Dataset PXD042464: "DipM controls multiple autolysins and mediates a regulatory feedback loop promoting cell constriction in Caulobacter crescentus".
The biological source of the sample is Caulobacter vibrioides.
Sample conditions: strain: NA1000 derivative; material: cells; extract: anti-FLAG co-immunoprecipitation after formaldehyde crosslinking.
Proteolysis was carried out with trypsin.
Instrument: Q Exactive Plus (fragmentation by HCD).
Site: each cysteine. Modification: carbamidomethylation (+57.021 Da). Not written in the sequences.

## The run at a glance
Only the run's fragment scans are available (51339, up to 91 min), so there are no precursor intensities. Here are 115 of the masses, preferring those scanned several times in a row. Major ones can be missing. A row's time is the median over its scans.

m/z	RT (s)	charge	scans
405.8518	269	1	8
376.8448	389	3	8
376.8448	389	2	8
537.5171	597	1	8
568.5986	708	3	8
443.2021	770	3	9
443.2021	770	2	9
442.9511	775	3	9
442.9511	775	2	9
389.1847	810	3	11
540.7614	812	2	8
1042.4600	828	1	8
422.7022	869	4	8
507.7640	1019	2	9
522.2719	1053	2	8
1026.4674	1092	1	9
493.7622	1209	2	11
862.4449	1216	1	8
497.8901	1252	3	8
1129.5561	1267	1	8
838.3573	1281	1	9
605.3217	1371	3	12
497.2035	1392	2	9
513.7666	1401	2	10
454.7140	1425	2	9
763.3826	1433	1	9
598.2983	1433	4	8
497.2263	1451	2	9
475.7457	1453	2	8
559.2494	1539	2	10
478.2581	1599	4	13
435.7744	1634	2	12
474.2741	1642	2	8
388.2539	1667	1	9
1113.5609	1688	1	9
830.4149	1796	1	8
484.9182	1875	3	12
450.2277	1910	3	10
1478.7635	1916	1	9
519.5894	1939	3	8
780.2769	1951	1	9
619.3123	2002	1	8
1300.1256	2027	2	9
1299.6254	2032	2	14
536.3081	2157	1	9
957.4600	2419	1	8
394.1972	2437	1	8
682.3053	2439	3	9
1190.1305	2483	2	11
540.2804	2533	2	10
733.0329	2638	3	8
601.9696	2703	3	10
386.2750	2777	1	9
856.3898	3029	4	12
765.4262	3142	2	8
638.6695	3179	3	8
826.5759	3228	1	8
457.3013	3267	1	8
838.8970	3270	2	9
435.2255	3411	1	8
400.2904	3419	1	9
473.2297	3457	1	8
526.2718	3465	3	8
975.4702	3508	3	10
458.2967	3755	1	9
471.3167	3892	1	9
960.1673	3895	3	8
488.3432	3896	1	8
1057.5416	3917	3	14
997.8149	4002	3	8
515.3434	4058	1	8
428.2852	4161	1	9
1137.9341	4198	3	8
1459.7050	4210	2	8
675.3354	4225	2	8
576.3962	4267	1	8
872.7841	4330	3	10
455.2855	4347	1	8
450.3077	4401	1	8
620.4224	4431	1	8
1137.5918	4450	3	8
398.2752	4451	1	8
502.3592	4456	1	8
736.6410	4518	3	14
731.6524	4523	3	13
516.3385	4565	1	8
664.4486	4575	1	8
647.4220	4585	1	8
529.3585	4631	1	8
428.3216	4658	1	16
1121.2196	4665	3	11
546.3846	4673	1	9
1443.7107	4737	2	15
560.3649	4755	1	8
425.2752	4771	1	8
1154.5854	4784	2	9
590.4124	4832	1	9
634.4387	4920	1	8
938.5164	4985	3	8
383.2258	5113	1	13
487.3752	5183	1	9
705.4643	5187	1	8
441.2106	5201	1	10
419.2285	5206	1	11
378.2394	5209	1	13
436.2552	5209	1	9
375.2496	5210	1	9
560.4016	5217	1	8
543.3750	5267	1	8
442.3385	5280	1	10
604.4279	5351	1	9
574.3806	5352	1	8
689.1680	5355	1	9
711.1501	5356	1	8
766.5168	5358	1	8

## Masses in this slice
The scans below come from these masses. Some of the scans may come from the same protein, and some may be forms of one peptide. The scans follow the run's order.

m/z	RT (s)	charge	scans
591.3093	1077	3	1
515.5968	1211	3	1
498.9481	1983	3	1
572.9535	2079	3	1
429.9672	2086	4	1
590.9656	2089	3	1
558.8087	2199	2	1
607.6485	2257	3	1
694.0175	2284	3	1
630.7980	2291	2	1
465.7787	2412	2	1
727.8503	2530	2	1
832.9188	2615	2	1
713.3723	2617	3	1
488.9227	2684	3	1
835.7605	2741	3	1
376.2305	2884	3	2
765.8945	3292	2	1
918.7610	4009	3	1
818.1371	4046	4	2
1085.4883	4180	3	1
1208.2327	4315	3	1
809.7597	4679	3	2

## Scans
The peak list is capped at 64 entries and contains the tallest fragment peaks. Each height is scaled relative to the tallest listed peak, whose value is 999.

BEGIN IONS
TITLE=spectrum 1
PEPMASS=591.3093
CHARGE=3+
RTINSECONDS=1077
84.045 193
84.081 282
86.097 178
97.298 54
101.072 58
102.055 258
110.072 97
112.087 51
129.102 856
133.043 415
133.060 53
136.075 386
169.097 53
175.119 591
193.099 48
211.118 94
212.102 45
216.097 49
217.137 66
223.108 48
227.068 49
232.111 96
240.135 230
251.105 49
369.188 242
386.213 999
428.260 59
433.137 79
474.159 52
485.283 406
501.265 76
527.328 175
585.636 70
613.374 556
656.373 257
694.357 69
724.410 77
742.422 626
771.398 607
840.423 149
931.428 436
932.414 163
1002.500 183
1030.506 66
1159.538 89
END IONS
Possible peptides:
- ARVTVEDCVEKVPNR [secure]
Interpreted peaks: 84.045 -> immonium E-H2O, 84.081 -> immonium K-NH3, 102.055 -> immonium E, 112.087 -> immonium R-NH3, 133.043 -> immonium C(cam), 175.119 -> y1, 211.118 -> b2-NH3, 212.102 -> PN internal, 369.188 -> y3-NH3, 386.213 -> y3, 428.260 -> b4, 485.283 -> y4, 501.265 -> y8(2+), 527.328 -> b5, 585.636 -> precursor-NH3(3+), 613.374 -> y5, 656.373 -> b6, 724.410 -> y6-H2O, 742.422 -> y6, 771.398 -> b7, 931.428 -> b8, 1002.500 -> a9, 1030.506 -> b9, 1159.538 -> b10

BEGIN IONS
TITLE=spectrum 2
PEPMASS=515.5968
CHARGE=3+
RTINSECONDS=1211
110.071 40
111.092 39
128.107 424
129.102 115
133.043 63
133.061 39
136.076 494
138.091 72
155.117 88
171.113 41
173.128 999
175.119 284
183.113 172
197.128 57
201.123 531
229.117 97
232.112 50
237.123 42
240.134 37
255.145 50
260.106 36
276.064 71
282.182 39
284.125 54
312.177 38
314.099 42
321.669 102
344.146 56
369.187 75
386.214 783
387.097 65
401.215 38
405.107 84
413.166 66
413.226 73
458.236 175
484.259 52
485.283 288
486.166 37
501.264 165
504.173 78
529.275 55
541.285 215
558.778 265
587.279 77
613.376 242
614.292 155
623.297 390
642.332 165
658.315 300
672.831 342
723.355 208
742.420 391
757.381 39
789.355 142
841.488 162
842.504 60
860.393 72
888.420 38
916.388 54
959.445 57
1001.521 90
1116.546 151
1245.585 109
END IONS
Compared with scan 1, the neutral mass is about 227.14 Da lighter. Shared peaks include that scan's y1, y3, y4, y5, y6 and y8(2+). Moved by the same mass: that scan's b4 to 201.123 (b2 here).
Possible peptides:
- VTVEDCVEKVPNR [secure]
Interpreted peaks: 133.043 -> immonium C(cam), 173.128 -> a2, 175.119 -> y1, 183.113 -> b2-H2O, 197.128 -> VP internal, 201.123 -> b2, 229.117 -> VE internal, 232.112 -> CV-CO internal, 260.106 -> CV internal, 276.064 -> DC internal, 282.182 -> b3-H2O, 344.146 -> VED internal, 369.187 -> y3-NH3, 386.214 -> y3, 387.097 -> EDC-H2O internal, 405.107 -> EDC internal, 485.283 -> y4, 501.264 -> y8(2+), 504.173 -> VEDC internal, 558.778 -> y9(2+), 613.376 -> y5, 614.292 -> y10-H2O(2+), 623.297 -> y10(2+), 672.831 -> y11(2+), 723.355 -> y12(2+), 742.420 -> y6, 841.488 -> y7, 1001.521 -> y8, 1116.546 -> y9, 1245.585 -> y10
Probable co-eluting peptide: GRISDEMVAEGPER, 3+, precursor 515.92. Ions: 401.215 -> y3, 458.236 -> y4, 529.275 -> b5, 587.279 -> y5, 658.315 -> b6, 757.381 -> y7, 789.355 -> b7, 888.420 -> b8

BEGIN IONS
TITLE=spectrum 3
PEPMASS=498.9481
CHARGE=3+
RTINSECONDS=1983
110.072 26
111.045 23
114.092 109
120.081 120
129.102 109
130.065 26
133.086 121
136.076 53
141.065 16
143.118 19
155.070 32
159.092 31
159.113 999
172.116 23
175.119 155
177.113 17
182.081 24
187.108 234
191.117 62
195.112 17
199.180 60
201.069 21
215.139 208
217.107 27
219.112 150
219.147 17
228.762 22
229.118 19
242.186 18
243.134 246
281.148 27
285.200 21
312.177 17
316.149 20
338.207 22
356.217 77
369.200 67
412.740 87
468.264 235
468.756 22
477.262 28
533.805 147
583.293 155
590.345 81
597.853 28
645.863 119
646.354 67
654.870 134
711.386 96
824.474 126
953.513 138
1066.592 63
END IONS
Possible peptides:
- SVELIELKDVGHR [secure]
Interpreted peaks: 110.072 -> immonium H, 159.113 -> a2, 175.119 -> y1, 187.108 -> b2, 215.139 -> EL-CO internal, 229.118 -> VE internal, 242.186 -> LK internal, 243.134 -> EL internal, 312.177 -> y2, 316.149 -> b3, 338.207 -> ELI-H2O internal, 356.217 -> ELI internal, 369.200 -> y3, 412.740 -> y7(2+), 468.264 -> y4, 477.262 -> y8(2+), 533.805 -> y9(2+), 583.293 -> y5, 590.345 -> y10(2+), 645.863 -> y11-H2O(2+), 646.354 -> y11-NH3(2+), 654.870 -> y11(2+), 711.386 -> y6, 824.474 -> y7, 953.513 -> y8, 1066.592 -> y9

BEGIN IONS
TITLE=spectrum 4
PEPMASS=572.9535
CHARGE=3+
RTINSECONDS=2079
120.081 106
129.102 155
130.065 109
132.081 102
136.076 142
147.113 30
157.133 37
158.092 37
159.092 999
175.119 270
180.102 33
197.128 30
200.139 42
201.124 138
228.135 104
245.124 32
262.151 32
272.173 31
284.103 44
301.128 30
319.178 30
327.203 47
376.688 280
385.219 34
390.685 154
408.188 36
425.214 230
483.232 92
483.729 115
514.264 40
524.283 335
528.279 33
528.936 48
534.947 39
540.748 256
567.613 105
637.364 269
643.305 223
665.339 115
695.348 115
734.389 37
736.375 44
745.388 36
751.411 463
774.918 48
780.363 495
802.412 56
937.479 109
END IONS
Possible peptides:
- DLREEHWNLVYSR [secure]
Interpreted peaks: 136.076 -> immonium Y, 158.092 -> y1-NH3, 159.092 -> immonium W, 175.119 -> y1, 200.139 -> NL-CO internal, 201.124 -> a2, 228.135 -> NL internal, 245.124 -> y2-NH3, 262.151 -> y2, 301.128 -> WN internal, 327.203 -> NLV internal, 385.219 -> b3, 390.685 -> b6(2+), 408.188 -> y3-NH3, 425.214 -> y3, 483.729 -> b7(2+), 514.264 -> b4, 524.283 -> y4, 528.279 -> LREE internal, 540.748 -> b8(2+), 637.364 -> y5, 643.305 -> b5, 734.389 -> y6-NH3, 751.411 -> y6, 780.363 -> b6

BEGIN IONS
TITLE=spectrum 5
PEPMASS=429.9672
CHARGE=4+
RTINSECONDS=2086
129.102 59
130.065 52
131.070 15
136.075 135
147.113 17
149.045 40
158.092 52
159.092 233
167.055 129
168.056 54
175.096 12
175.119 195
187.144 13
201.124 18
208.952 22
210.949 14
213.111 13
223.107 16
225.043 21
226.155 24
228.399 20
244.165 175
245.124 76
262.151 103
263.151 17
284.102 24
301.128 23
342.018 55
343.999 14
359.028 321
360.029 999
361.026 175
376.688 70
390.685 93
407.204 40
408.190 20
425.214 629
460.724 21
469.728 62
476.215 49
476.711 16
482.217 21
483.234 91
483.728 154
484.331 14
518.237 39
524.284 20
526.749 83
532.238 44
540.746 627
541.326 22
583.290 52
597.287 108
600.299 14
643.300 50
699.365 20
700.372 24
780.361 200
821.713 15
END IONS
Same neutral mass as scan 4, at another charge and at about the same time. The peaks in common include that scan's b6, b6(2+), b7(2+), b8(2+), y1, y2, y3 and y4.
Possible peptides:
- DLREEHWNLVYSR [secure]
Interpreted peaks: 136.075 -> immonium Y, 158.092 -> y1-NH3, 159.092 -> immonium W, 175.119 -> y1, 201.124 -> a2, 213.111 -> y3(2+), 245.124 -> y2-NH3, 262.151 -> y2, 301.128 -> WN internal, 390.685 -> b6(2+), 407.204 -> y3-H2O, 408.190 -> y3-NH3, 425.214 -> y3, 483.728 -> b7(2+), 524.284 -> y4, 532.238 -> b8-NH3(2+), 540.746 -> b8(2+), 597.287 -> b9(2+), 643.300 -> b5, 780.361 -> b6

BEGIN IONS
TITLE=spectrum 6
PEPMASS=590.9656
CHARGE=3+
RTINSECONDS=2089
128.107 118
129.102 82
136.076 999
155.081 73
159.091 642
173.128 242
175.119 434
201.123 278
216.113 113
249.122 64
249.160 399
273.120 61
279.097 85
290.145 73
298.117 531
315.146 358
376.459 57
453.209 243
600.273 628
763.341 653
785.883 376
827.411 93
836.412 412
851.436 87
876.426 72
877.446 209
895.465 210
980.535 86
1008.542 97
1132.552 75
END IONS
Possible peptides:
- VTGPREPGTLYFYDR [secure]
Interpreted peaks: 136.076 -> immonium Y, 155.081 -> GP internal, 173.128 -> a2, 175.119 -> y1, 201.123 -> b2, 273.120 -> y2-NH3, 279.097 -> YD internal, 290.145 -> y2, 453.209 -> y3, 600.273 -> y4, 763.341 -> y5, 785.883 -> y13(2+), 827.411 -> y14-H2O(2+), 836.412 -> y14(2+), 876.426 -> y6, 877.446 -> b9-H2O, 895.465 -> b9, 1008.542 -> b10

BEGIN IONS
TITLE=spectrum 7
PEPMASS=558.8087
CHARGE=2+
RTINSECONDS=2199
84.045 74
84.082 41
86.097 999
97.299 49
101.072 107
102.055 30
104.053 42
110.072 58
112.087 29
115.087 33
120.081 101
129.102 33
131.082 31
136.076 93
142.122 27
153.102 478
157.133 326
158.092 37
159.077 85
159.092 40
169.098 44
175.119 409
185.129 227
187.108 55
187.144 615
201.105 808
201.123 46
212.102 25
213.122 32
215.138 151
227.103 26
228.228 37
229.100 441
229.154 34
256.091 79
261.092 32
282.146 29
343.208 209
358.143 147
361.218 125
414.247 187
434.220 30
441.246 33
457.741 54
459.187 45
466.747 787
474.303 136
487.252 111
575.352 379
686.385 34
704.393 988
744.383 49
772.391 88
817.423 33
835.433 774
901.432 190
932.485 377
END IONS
Possible peptides:
- LAPMETLSVR [secure]
Interpreted peaks: 84.045 -> immonium E-H2O, 86.097 -> immonium L/I, 102.055 -> immonium E, 104.053 -> immonium M, 112.087 -> immonium R-NH3, 157.133 -> a2, 158.092 -> y1-NH3, 169.098 -> AP internal, 175.119 -> y1, 185.129 -> b2, 187.108 -> SV internal, 187.144 -> TL-CO internal, 201.105 -> PM-CO internal, 201.123 -> LS internal, 215.138 -> TL internal, 229.100 -> PM internal, 261.092 -> ME internal, 343.208 -> y3-H2O, 358.143 -> PME internal, 361.218 -> y3, 457.741 -> y8-H2O(2+), 459.187 -> PMET internal, 466.747 -> y8(2+), 474.303 -> y4, 575.352 -> y5, 686.385 -> y6-H2O, 704.393 -> y6, 817.423 -> y7-H2O, 835.433 -> y7, 932.485 -> y8

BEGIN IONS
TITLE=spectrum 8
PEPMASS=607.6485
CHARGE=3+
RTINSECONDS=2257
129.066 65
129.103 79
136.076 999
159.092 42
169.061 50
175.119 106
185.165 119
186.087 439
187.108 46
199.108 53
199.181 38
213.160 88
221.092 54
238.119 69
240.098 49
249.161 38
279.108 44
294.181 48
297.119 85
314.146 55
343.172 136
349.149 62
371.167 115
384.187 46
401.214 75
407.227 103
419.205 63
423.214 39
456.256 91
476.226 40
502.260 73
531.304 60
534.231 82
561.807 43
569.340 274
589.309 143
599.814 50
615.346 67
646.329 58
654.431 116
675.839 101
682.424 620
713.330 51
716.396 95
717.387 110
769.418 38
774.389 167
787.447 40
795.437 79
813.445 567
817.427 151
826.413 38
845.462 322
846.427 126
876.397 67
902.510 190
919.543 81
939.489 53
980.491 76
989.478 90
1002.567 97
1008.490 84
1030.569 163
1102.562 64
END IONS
Possible peptides:
- RFDGIGQAYPTLTPER [secure]
Interpreted peaks: 136.076 -> immonium Y, 175.119 -> y1, 384.187 -> y3-NH3, 401.214 -> y3, 407.227 -> y7(2+), 419.205 -> b3, 423.214 -> b8(2+), 476.226 -> b4, 502.260 -> y4, 589.309 -> b5, 615.346 -> y5, 646.329 -> b6, 716.396 -> y6, 774.389 -> b7, 795.437 -> y7-H2O, 813.445 -> y7, 980.491 -> a9, 1008.490 -> b9

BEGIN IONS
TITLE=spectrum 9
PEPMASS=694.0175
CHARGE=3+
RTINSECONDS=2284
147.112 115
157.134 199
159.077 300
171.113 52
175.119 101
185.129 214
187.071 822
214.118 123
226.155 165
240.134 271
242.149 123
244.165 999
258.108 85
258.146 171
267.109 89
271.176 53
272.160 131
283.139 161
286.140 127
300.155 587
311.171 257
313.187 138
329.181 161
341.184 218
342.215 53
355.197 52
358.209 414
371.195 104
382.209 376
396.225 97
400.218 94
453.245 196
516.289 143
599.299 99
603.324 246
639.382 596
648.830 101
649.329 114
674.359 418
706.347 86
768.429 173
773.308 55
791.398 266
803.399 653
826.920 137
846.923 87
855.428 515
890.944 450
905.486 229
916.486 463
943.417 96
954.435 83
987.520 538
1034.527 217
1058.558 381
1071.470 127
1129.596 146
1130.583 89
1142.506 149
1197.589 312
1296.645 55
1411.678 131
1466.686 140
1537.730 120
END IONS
Possible peptides:
- GEIAGAGLDVYEHEPAINPK [secure]
Interpreted peaks: 147.112 -> y1, 157.134 -> IA-CO internal, 159.077 -> a2, 171.113 -> GL internal, 185.129 -> IA internal, 187.071 -> b2, 226.155 -> y2-H2O, 242.149 -> IAG internal, 244.165 -> y2, 267.109 -> EH internal, 272.160 -> a3, 286.140 -> GLD internal, 300.155 -> b3, 313.187 -> IAGA internal, 341.184 -> y3-NH3, 358.209 -> y3, 371.195 -> b4, 396.225 -> PAIN internal, 453.245 -> y8(2+), 599.299 -> y10(2+), 639.382 -> y6, 648.830 -> y11(2+), 649.329 -> y11(2+) iso1, 706.347 -> y12(2+), 768.429 -> y7, 791.398 -> y14(2+), 826.920 -> y15(2+), 846.923 -> y16-NH3(2+), 855.428 -> y16(2+), 890.944 -> y17(2+), 905.486 -> y8, 1034.527 -> y9, 1197.589 -> y10, 1296.645 -> y11, 1411.678 -> y12
Probable co-eluting peptide: ASVAAALEASAQAAR, 2+, precursor 693.87. Ions: 175.119 -> y1, 258.146 -> b3, 329.181 -> b4, 400.218 -> b5, 516.289 -> y5, 603.324 -> y6, 674.359 -> y7, 803.399 -> y8, 916.486 -> y9, 987.520 -> y10, 1058.558 -> y11, 1129.596 -> y12

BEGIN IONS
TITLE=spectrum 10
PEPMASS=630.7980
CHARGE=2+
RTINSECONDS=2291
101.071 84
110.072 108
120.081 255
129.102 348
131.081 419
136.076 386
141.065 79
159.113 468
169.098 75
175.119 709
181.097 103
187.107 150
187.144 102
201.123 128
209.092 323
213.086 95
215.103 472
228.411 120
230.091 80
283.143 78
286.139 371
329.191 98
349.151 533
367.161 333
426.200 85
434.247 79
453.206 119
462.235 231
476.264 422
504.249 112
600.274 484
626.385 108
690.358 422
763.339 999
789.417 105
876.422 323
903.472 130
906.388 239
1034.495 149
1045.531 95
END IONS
Compared with scan 6, this peptide measures about 510.29 Da lighter. The peaks in common include that scan's y1, y3, y4, y5 and y6.
Possible peptides:
- EPGTLYFYDR [secure]
Interpreted peaks: 120.081 -> immonium F, 136.076 -> immonium Y, 175.119 -> y1, 209.092 -> b2-H2O, 367.161 -> b4-H2O, 453.206 -> y3, 600.274 -> y4, 763.339 -> y5, 876.422 -> y6, 1034.495 -> y8

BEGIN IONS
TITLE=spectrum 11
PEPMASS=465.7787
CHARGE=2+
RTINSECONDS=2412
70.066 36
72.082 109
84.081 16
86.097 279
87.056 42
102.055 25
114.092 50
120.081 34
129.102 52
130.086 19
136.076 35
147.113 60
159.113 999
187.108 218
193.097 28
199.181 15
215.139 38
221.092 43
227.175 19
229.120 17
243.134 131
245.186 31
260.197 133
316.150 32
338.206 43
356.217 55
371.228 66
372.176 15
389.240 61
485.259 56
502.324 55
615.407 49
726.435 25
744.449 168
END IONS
Against scan 3, the neutral mass is about 564.28 Da lighter. Recurring here: scan 3's b2 and b3. Moved by the same mass: scan 3's y7 to 260.197 (y2 here), y8 to 389.240 (y3 here), y9 to 502.324 (y4 here).
Possible peptides:
- SVELIELK [secure]
Interpreted peaks: 72.082 -> immonium V, 84.081 -> immonium K-NH3, 86.097 -> immonium L/I, 102.055 -> immonium E, 129.102 -> y1-H2O, 130.086 -> y1-NH3, 147.113 -> y1, 159.113 -> a2, 187.108 -> b2, 199.181 -> LI-CO internal, 215.139 -> EL-CO internal, 227.175 -> LI internal, 229.120 -> VE internal, 243.134 -> EL internal, 260.197 -> y2, 316.150 -> b3, 338.206 -> ELI-H2O internal, 356.217 -> ELI internal, 371.228 -> y3-H2O, 389.240 -> y3, 485.259 -> ELIE internal, 502.324 -> y4, 615.407 -> y5, 726.435 -> y6-H2O, 744.449 -> y6

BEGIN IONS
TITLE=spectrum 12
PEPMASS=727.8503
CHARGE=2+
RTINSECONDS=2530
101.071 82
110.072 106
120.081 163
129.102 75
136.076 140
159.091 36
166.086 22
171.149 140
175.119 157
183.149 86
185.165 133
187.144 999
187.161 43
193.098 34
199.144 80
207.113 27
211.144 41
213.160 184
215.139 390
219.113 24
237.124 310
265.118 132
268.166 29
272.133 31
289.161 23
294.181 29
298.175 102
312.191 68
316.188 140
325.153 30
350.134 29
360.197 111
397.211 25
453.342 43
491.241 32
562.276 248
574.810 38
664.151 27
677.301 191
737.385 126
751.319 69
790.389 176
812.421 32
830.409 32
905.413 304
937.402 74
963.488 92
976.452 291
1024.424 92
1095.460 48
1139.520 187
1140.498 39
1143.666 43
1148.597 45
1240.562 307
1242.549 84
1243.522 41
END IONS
Possible peptides:
- TITYADLDAMANR [secure]
Interpreted peaks: 136.076 -> immonium Y, 175.119 -> y1, 187.144 -> a2, 215.139 -> b2, 237.124 -> TY-CO internal, 265.118 -> TY internal, 272.133 -> y2-NH3, 289.161 -> y2, 298.175 -> b3-H2O, 316.188 -> b3, 350.134 -> YAD internal, 360.197 -> y3, 491.241 -> y4, 562.276 -> y5, 677.301 -> y6, 790.389 -> y7, 905.413 -> y8, 976.452 -> y9, 1139.520 -> y10, 1240.562 -> y11

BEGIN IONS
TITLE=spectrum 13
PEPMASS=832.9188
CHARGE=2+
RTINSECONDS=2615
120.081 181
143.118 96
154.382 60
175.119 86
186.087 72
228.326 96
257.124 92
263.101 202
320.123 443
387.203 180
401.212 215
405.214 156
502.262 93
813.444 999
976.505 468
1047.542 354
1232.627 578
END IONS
Against scan 8, this peptide measures about 156.10 Da lighter. The peaks in common include that scan's y1, y3, y4 and y7. Shifted by that mass: that scan's b3 to 263.101 (b2 here), b4 to 320.123 (b3 here).
Possible peptides:
- FDGIGQAYPTLTPER [secure]
Interpreted peaks: 120.081 -> immonium F, 175.119 -> y1, 186.087 -> GQ internal, 257.124 -> GQA internal, 263.101 -> b2, 320.123 -> b3, 401.212 -> y3, 502.262 -> y4, 813.444 -> y7, 976.505 -> y8, 1047.542 -> y9, 1232.627 -> y11

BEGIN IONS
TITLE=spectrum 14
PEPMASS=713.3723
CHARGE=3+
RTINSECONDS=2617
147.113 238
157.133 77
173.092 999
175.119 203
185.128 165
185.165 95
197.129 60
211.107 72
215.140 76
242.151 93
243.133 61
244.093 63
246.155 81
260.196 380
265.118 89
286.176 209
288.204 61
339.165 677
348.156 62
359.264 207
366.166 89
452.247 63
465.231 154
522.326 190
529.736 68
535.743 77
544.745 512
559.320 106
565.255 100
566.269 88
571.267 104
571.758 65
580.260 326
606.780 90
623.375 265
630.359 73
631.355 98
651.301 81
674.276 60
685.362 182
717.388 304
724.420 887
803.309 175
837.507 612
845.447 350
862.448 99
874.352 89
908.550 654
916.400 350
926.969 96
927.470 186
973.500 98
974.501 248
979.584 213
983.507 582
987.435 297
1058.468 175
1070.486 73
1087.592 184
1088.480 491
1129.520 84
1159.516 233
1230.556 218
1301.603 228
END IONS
Possible peptides:
- TALEERSEGDAAALTTYVIK [secure]
Interpreted peaks: 147.113 -> y1, 157.133 -> AL-CO internal, 173.092 -> b2, 185.128 -> AL internal, 197.129 -> LT-H2O internal, 215.140 -> LT internal, 243.133 -> LE internal, 244.093 -> GDA internal, 260.196 -> y2, 265.118 -> TY internal, 286.176 -> b3, 348.156 -> TTY-H2O internal, 359.264 -> y3, 366.166 -> TTY internal, 465.231 -> TTYV internal, 522.326 -> y4, 535.743 -> b10-H2O(2+), 544.745 -> b10(2+), 571.267 -> b11-H2O(2+), 571.758 -> b11-NH3(2+), 580.260 -> b11(2+), 606.780 -> b12-H2O(2+), 623.375 -> y5, 651.301 -> b13(2+), 724.420 -> y6, 837.507 -> y7, 862.448 -> y16(2+), 908.550 -> y8, 926.969 -> y17(2+), 927.470 -> y17(2+) iso1, 974.501 -> y18-H2O(2+), 979.584 -> y9, 983.507 -> y18(2+), 1070.486 -> b10-H2O, 1088.480 -> b10, 1159.516 -> b11, 1230.556 -> b12, 1301.603 -> b13

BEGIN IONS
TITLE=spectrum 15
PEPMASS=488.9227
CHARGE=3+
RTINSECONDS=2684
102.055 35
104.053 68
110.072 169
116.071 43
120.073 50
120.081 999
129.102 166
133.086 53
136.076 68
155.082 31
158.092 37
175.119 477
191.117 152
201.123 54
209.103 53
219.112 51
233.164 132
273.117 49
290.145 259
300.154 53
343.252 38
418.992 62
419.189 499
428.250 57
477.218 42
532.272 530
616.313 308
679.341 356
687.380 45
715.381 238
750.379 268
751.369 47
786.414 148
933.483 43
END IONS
Possible peptides:
- KGELMGVAFIEDR [secure]
Interpreted peaks: 102.055 -> immonium E, 104.053 -> immonium M, 120.081 -> immonium F, 158.092 -> y1-NH3, 175.119 -> y1, 191.117 -> AF-CO internal, 219.112 -> AF internal, 273.117 -> y2-NH3, 290.145 -> y2, 300.154 -> GEL internal, 419.189 -> y3, 428.250 -> b4, 532.272 -> y4, 616.313 -> b6, 679.341 -> y5, 687.380 -> a7, 715.381 -> b7, 750.379 -> y6, 786.414 -> b8, 933.483 -> b9

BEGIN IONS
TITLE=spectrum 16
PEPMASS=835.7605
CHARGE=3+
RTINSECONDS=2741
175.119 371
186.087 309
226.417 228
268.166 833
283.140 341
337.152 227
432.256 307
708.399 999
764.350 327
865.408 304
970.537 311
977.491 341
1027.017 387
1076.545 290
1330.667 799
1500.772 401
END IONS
Possible peptides:
- ANPAVVTASGHGLSTGDYVYITGVR [probable]
Interpreted peaks: 175.119 -> y1, 186.087 -> b2, 268.166 -> PAV internal, 283.140 -> b3, 337.152 -> b4-NH3, 432.256 -> y4, 708.399 -> y6, 970.537 -> y8, 977.491 -> y19(2+), 1027.017 -> y20(2+), 1076.545 -> y21(2+), 1330.667 -> y12, 1500.772 -> y14

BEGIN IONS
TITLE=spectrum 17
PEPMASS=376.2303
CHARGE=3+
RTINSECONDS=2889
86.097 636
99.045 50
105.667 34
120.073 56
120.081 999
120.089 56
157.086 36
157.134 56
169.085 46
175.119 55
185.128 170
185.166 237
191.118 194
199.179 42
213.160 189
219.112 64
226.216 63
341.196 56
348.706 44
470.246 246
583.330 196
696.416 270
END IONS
Possible peptides:
- FALVLLSAHR [secure]
Interpreted peaks: 86.097 -> immonium L/I, 120.081 -> immonium F, 157.134 -> AL-CO internal, 175.119 -> y1, 185.128 -> AL internal, 185.166 -> LV-CO internal, 191.118 -> a2, 213.160 -> LV internal, 219.112 -> b2, 470.246 -> y4, 583.330 -> y5, 696.416 -> y6

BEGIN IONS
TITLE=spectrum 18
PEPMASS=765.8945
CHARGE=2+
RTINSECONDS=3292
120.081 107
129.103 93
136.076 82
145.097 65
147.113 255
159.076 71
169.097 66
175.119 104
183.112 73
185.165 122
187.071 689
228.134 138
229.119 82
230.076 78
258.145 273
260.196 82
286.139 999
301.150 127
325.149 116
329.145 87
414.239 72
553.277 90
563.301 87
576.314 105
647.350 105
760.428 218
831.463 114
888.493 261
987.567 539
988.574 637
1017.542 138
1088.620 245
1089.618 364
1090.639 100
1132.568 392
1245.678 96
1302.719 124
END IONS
Possible peptides:
- GEVIDEGALANMLAK [secure]
Interpreted peaks: 129.103 -> y1-H2O, 147.113 -> y1, 159.076 -> a2, 187.071 -> b2, 229.119 -> EV internal, 258.145 -> a3, 286.139 -> b3, 576.314 -> y5, 647.350 -> y6, 760.428 -> y7, 831.463 -> y8, 888.493 -> y9, 1017.542 -> y10, 1132.568 -> y11

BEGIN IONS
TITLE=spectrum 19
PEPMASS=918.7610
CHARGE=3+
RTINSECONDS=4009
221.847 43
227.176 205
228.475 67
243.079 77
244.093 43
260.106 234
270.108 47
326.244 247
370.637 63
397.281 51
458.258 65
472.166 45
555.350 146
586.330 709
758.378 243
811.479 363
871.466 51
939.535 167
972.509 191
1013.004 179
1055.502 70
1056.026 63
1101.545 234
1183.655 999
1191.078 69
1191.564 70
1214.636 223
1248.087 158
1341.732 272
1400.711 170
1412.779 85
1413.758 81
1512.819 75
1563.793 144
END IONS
Possible peptides:
- MQDGPDSPSYLYWLETIGDPAKDR [probable]
Interpreted peaks: 243.079 -> b2-NH3, 244.093 -> QD internal, 260.106 -> b2, 270.108 -> DGP internal, 586.330 -> y5, 758.378 -> y7, 871.466 -> y8, 972.509 -> y9, 1056.026 -> y18(2+), 1101.545 -> y10, 1214.636 -> y11, 1248.087 -> y22(2+), 1400.711 -> y12
Probable co-eluting peptide: LLVVAGTPFGAPGAANLLR, 2+, precursor 919.04. Ions: 227.176 -> b2, 326.244 -> b3, 811.479 -> y8, 939.535 -> y10, 1183.655 -> y12, 1341.732 -> y14

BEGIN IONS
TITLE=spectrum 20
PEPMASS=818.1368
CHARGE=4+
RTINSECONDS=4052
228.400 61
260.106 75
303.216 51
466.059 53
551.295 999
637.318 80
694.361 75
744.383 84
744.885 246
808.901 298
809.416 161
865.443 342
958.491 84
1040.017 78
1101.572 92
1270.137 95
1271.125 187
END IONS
Possible peptides:
- MQDGPDSPSYLYWLETIGDPAKDRDMLR [probable]
Interpreted peaks: 260.106 -> b2, 551.295 -> y9(2+), 637.318 -> y11(2+), 744.383 -> y13(2+), 808.901 -> y14(2+), 865.443 -> y15(2+), 958.491 -> y16(2+), 1040.017 -> y17(2+), 1101.572 -> y9, 1270.137 -> y21(2+)

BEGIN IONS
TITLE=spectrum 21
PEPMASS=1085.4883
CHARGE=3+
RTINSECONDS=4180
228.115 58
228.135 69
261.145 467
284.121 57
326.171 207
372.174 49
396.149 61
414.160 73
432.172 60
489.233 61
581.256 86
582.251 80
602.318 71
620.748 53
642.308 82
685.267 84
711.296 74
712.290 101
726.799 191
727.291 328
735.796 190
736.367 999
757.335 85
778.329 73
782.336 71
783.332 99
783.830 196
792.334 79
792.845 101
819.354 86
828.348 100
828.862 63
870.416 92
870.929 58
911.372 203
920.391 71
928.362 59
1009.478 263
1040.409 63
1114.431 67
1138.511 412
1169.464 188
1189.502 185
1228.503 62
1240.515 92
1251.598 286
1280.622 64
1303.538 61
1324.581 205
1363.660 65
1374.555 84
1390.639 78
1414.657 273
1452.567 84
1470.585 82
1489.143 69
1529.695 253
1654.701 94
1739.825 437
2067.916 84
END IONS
Possible peptides:
- VDEHTEAEEEAETLALLADPSHMQMSELE [secure]
Interpreted peaks: 261.145 -> y2, 284.121 -> ADP internal, 372.174 -> y3-H2O, 582.251 -> b5, 620.748 -> b11(2+), 685.267 -> b12(2+), 711.296 -> b6, 712.290 -> PSHMQM internal, 726.799 -> b13-H2O(2+), 735.796 -> b13(2+), 782.336 -> b7, 783.332 -> b14-H2O(2+), 792.334 -> b14(2+), 911.372 -> b8, 1040.409 -> b9, 1169.464 -> b10, 1240.515 -> b11, 1303.538 -> y11, 1374.555 -> y12, 1452.567 -> b13-H2O, 1470.585 -> b13, 1489.143 -> b27-NH3(2+), 1654.701 -> b15

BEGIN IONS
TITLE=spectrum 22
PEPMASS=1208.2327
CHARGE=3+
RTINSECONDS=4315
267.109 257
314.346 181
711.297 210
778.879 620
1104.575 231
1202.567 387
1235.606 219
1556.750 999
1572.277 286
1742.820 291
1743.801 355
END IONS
Possible peptides:
- VDEHTEAEEEAETLALLADPSHMQMSELELVR [uncertain]
Interpreted peaks: 267.109 -> EH internal, 711.297 -> b6, 778.879 -> y13(2+), 1104.575 -> y9, 1202.567 -> precursor-NH3(3+), 1235.606 -> y10, 1556.750 -> y13, 1742.820 -> y15

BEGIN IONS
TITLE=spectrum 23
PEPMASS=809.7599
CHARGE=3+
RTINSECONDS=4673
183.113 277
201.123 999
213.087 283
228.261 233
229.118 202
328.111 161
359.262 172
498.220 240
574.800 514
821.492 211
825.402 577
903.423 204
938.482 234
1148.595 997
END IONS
Possible peptides:
- EVPDLGDIVDLLPDDPDHILVK [uncertain]
Interpreted peaks: 201.123 -> a2, 213.087 -> PD internal, 229.118 -> b2, 328.111 -> PDD internal, 359.262 -> y3, 498.220 -> PDLGD internal, 574.800 -> y10(2+), 821.492 -> y7, 938.482 -> b9, 1148.595 -> y10

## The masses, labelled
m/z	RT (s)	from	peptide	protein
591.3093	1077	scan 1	ARVTVEDCVEKVPNR	rpoZ
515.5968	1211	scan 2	VTVEDCVEKVPNR	rpoZ
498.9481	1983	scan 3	SVELIELKDVGHR	Acylamino-acid-releasing enzyme (A0A0H3CEH6)
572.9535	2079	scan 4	DLREEHWNLVYSR	Acylamino-acid-releasing enzyme (A0A0H3CEH6)
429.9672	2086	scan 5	DLREEHWNLVYSR	Acylamino-acid-releasing enzyme (A0A0H3CEH6)
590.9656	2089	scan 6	VTGPREPGTLYFYDR	Acylamino-acid-releasing enzyme (A0A0H3CEH6)
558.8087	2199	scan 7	LAPMETLSVR	Acylamino-acid-releasing enzyme (A0A0H3CEH6)
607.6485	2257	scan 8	RFDGIGQAYPTLTPER	Acylamino-acid-releasing enzyme (A0A0H3CEH6)
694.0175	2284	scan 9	GEIAGAGLDVYEHEPAINPK	Gluconate 2-dehydrogenase/glyoxylate reductase/hydroxypyruvate reductase (A0A0H3CE75)
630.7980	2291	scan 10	EPGTLYFYDR	Acylamino-acid-releasing enzyme (A0A0H3CEH6)
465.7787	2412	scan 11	SVELIELK	Acylamino-acid-releasing enzyme (A0A0H3CEH6)
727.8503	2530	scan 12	TITYADLDAMANR	Very-long-chain acyl-CoA synthetase (A0A0H3CAI6)
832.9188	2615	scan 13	FDGIGQAYPTLTPER	Acylamino-acid-releasing enzyme (A0A0H3CEH6)
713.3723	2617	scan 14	TALEERSEGDAAALTTYVIK	Ubiquinol-cytochrome C reductase chaperone (A0A0H3C9C4)
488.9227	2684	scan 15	KGELMGVAFIEDR	Acylamino-acid-releasing enzyme (A0A0H3CEH6)
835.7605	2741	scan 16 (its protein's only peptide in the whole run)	ANPAVVTASGHGLSTGDYVYITGVR	cpaL (rests on one peptide)
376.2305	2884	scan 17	FALVLLSAHR	rpoZ
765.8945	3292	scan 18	GEVIDEGALANMLAK	Gluconate 2-dehydrogenase/glyoxylate reductase/hydroxypyruvate reductase (A0A0H3CE75)
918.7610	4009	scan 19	MQDGPDSPSYLYWLETIGDPAKDR	Acylamino-acid-releasing enzyme (A0A0H3CEH6)
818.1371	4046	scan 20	MQDGPDSPSYLYWLETIGDPAKDRDMLR	Acylamino-acid-releasing enzyme (A0A0H3CEH6)
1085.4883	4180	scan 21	VDEHTEAEEEAETLALLADPSHMQMSELE	rpoZ
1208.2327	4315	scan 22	VDEHTEAEEEAETLALLADPSHMQMSELELVR (uncertain)	rpoZ, if the peptide is right
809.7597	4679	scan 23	EVPDLGDIVDLLPDDPDHILVK (uncertain)	Acylamino-acid-releasing enzyme (A0A0H3CEH6), if the peptide is right

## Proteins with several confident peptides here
- Scans 1, 2, 17 and 21: 4 peptides of DNA-directed RNA polymerase subunit omega (rpoZ, B8H618). These scans cover residues 2-26 and 74-102 of its 119 residues. Scan 22 may belong here too.
- Scans 3, 4, 5, 6, 7, 8, 10, 11, 13, 15, 19 and 20: 11 peptides of Acylamino-acid-releasing enzyme (CCNA_03839, A0A0H3CEH6). These scans cover residues 318-330, 373-387, 391-416, 561-588 and 632-657 of its 667 residues. Scan 23 may belong here too.
- Scans 9 and 18: 2 peptides of Gluconate 2-dehydrogenase/glyoxylate reductase/hydroxypyruvate reductase (CCNA_03838, A0A0H3CE75). These scans cover residues 244-278 of its 328 residues.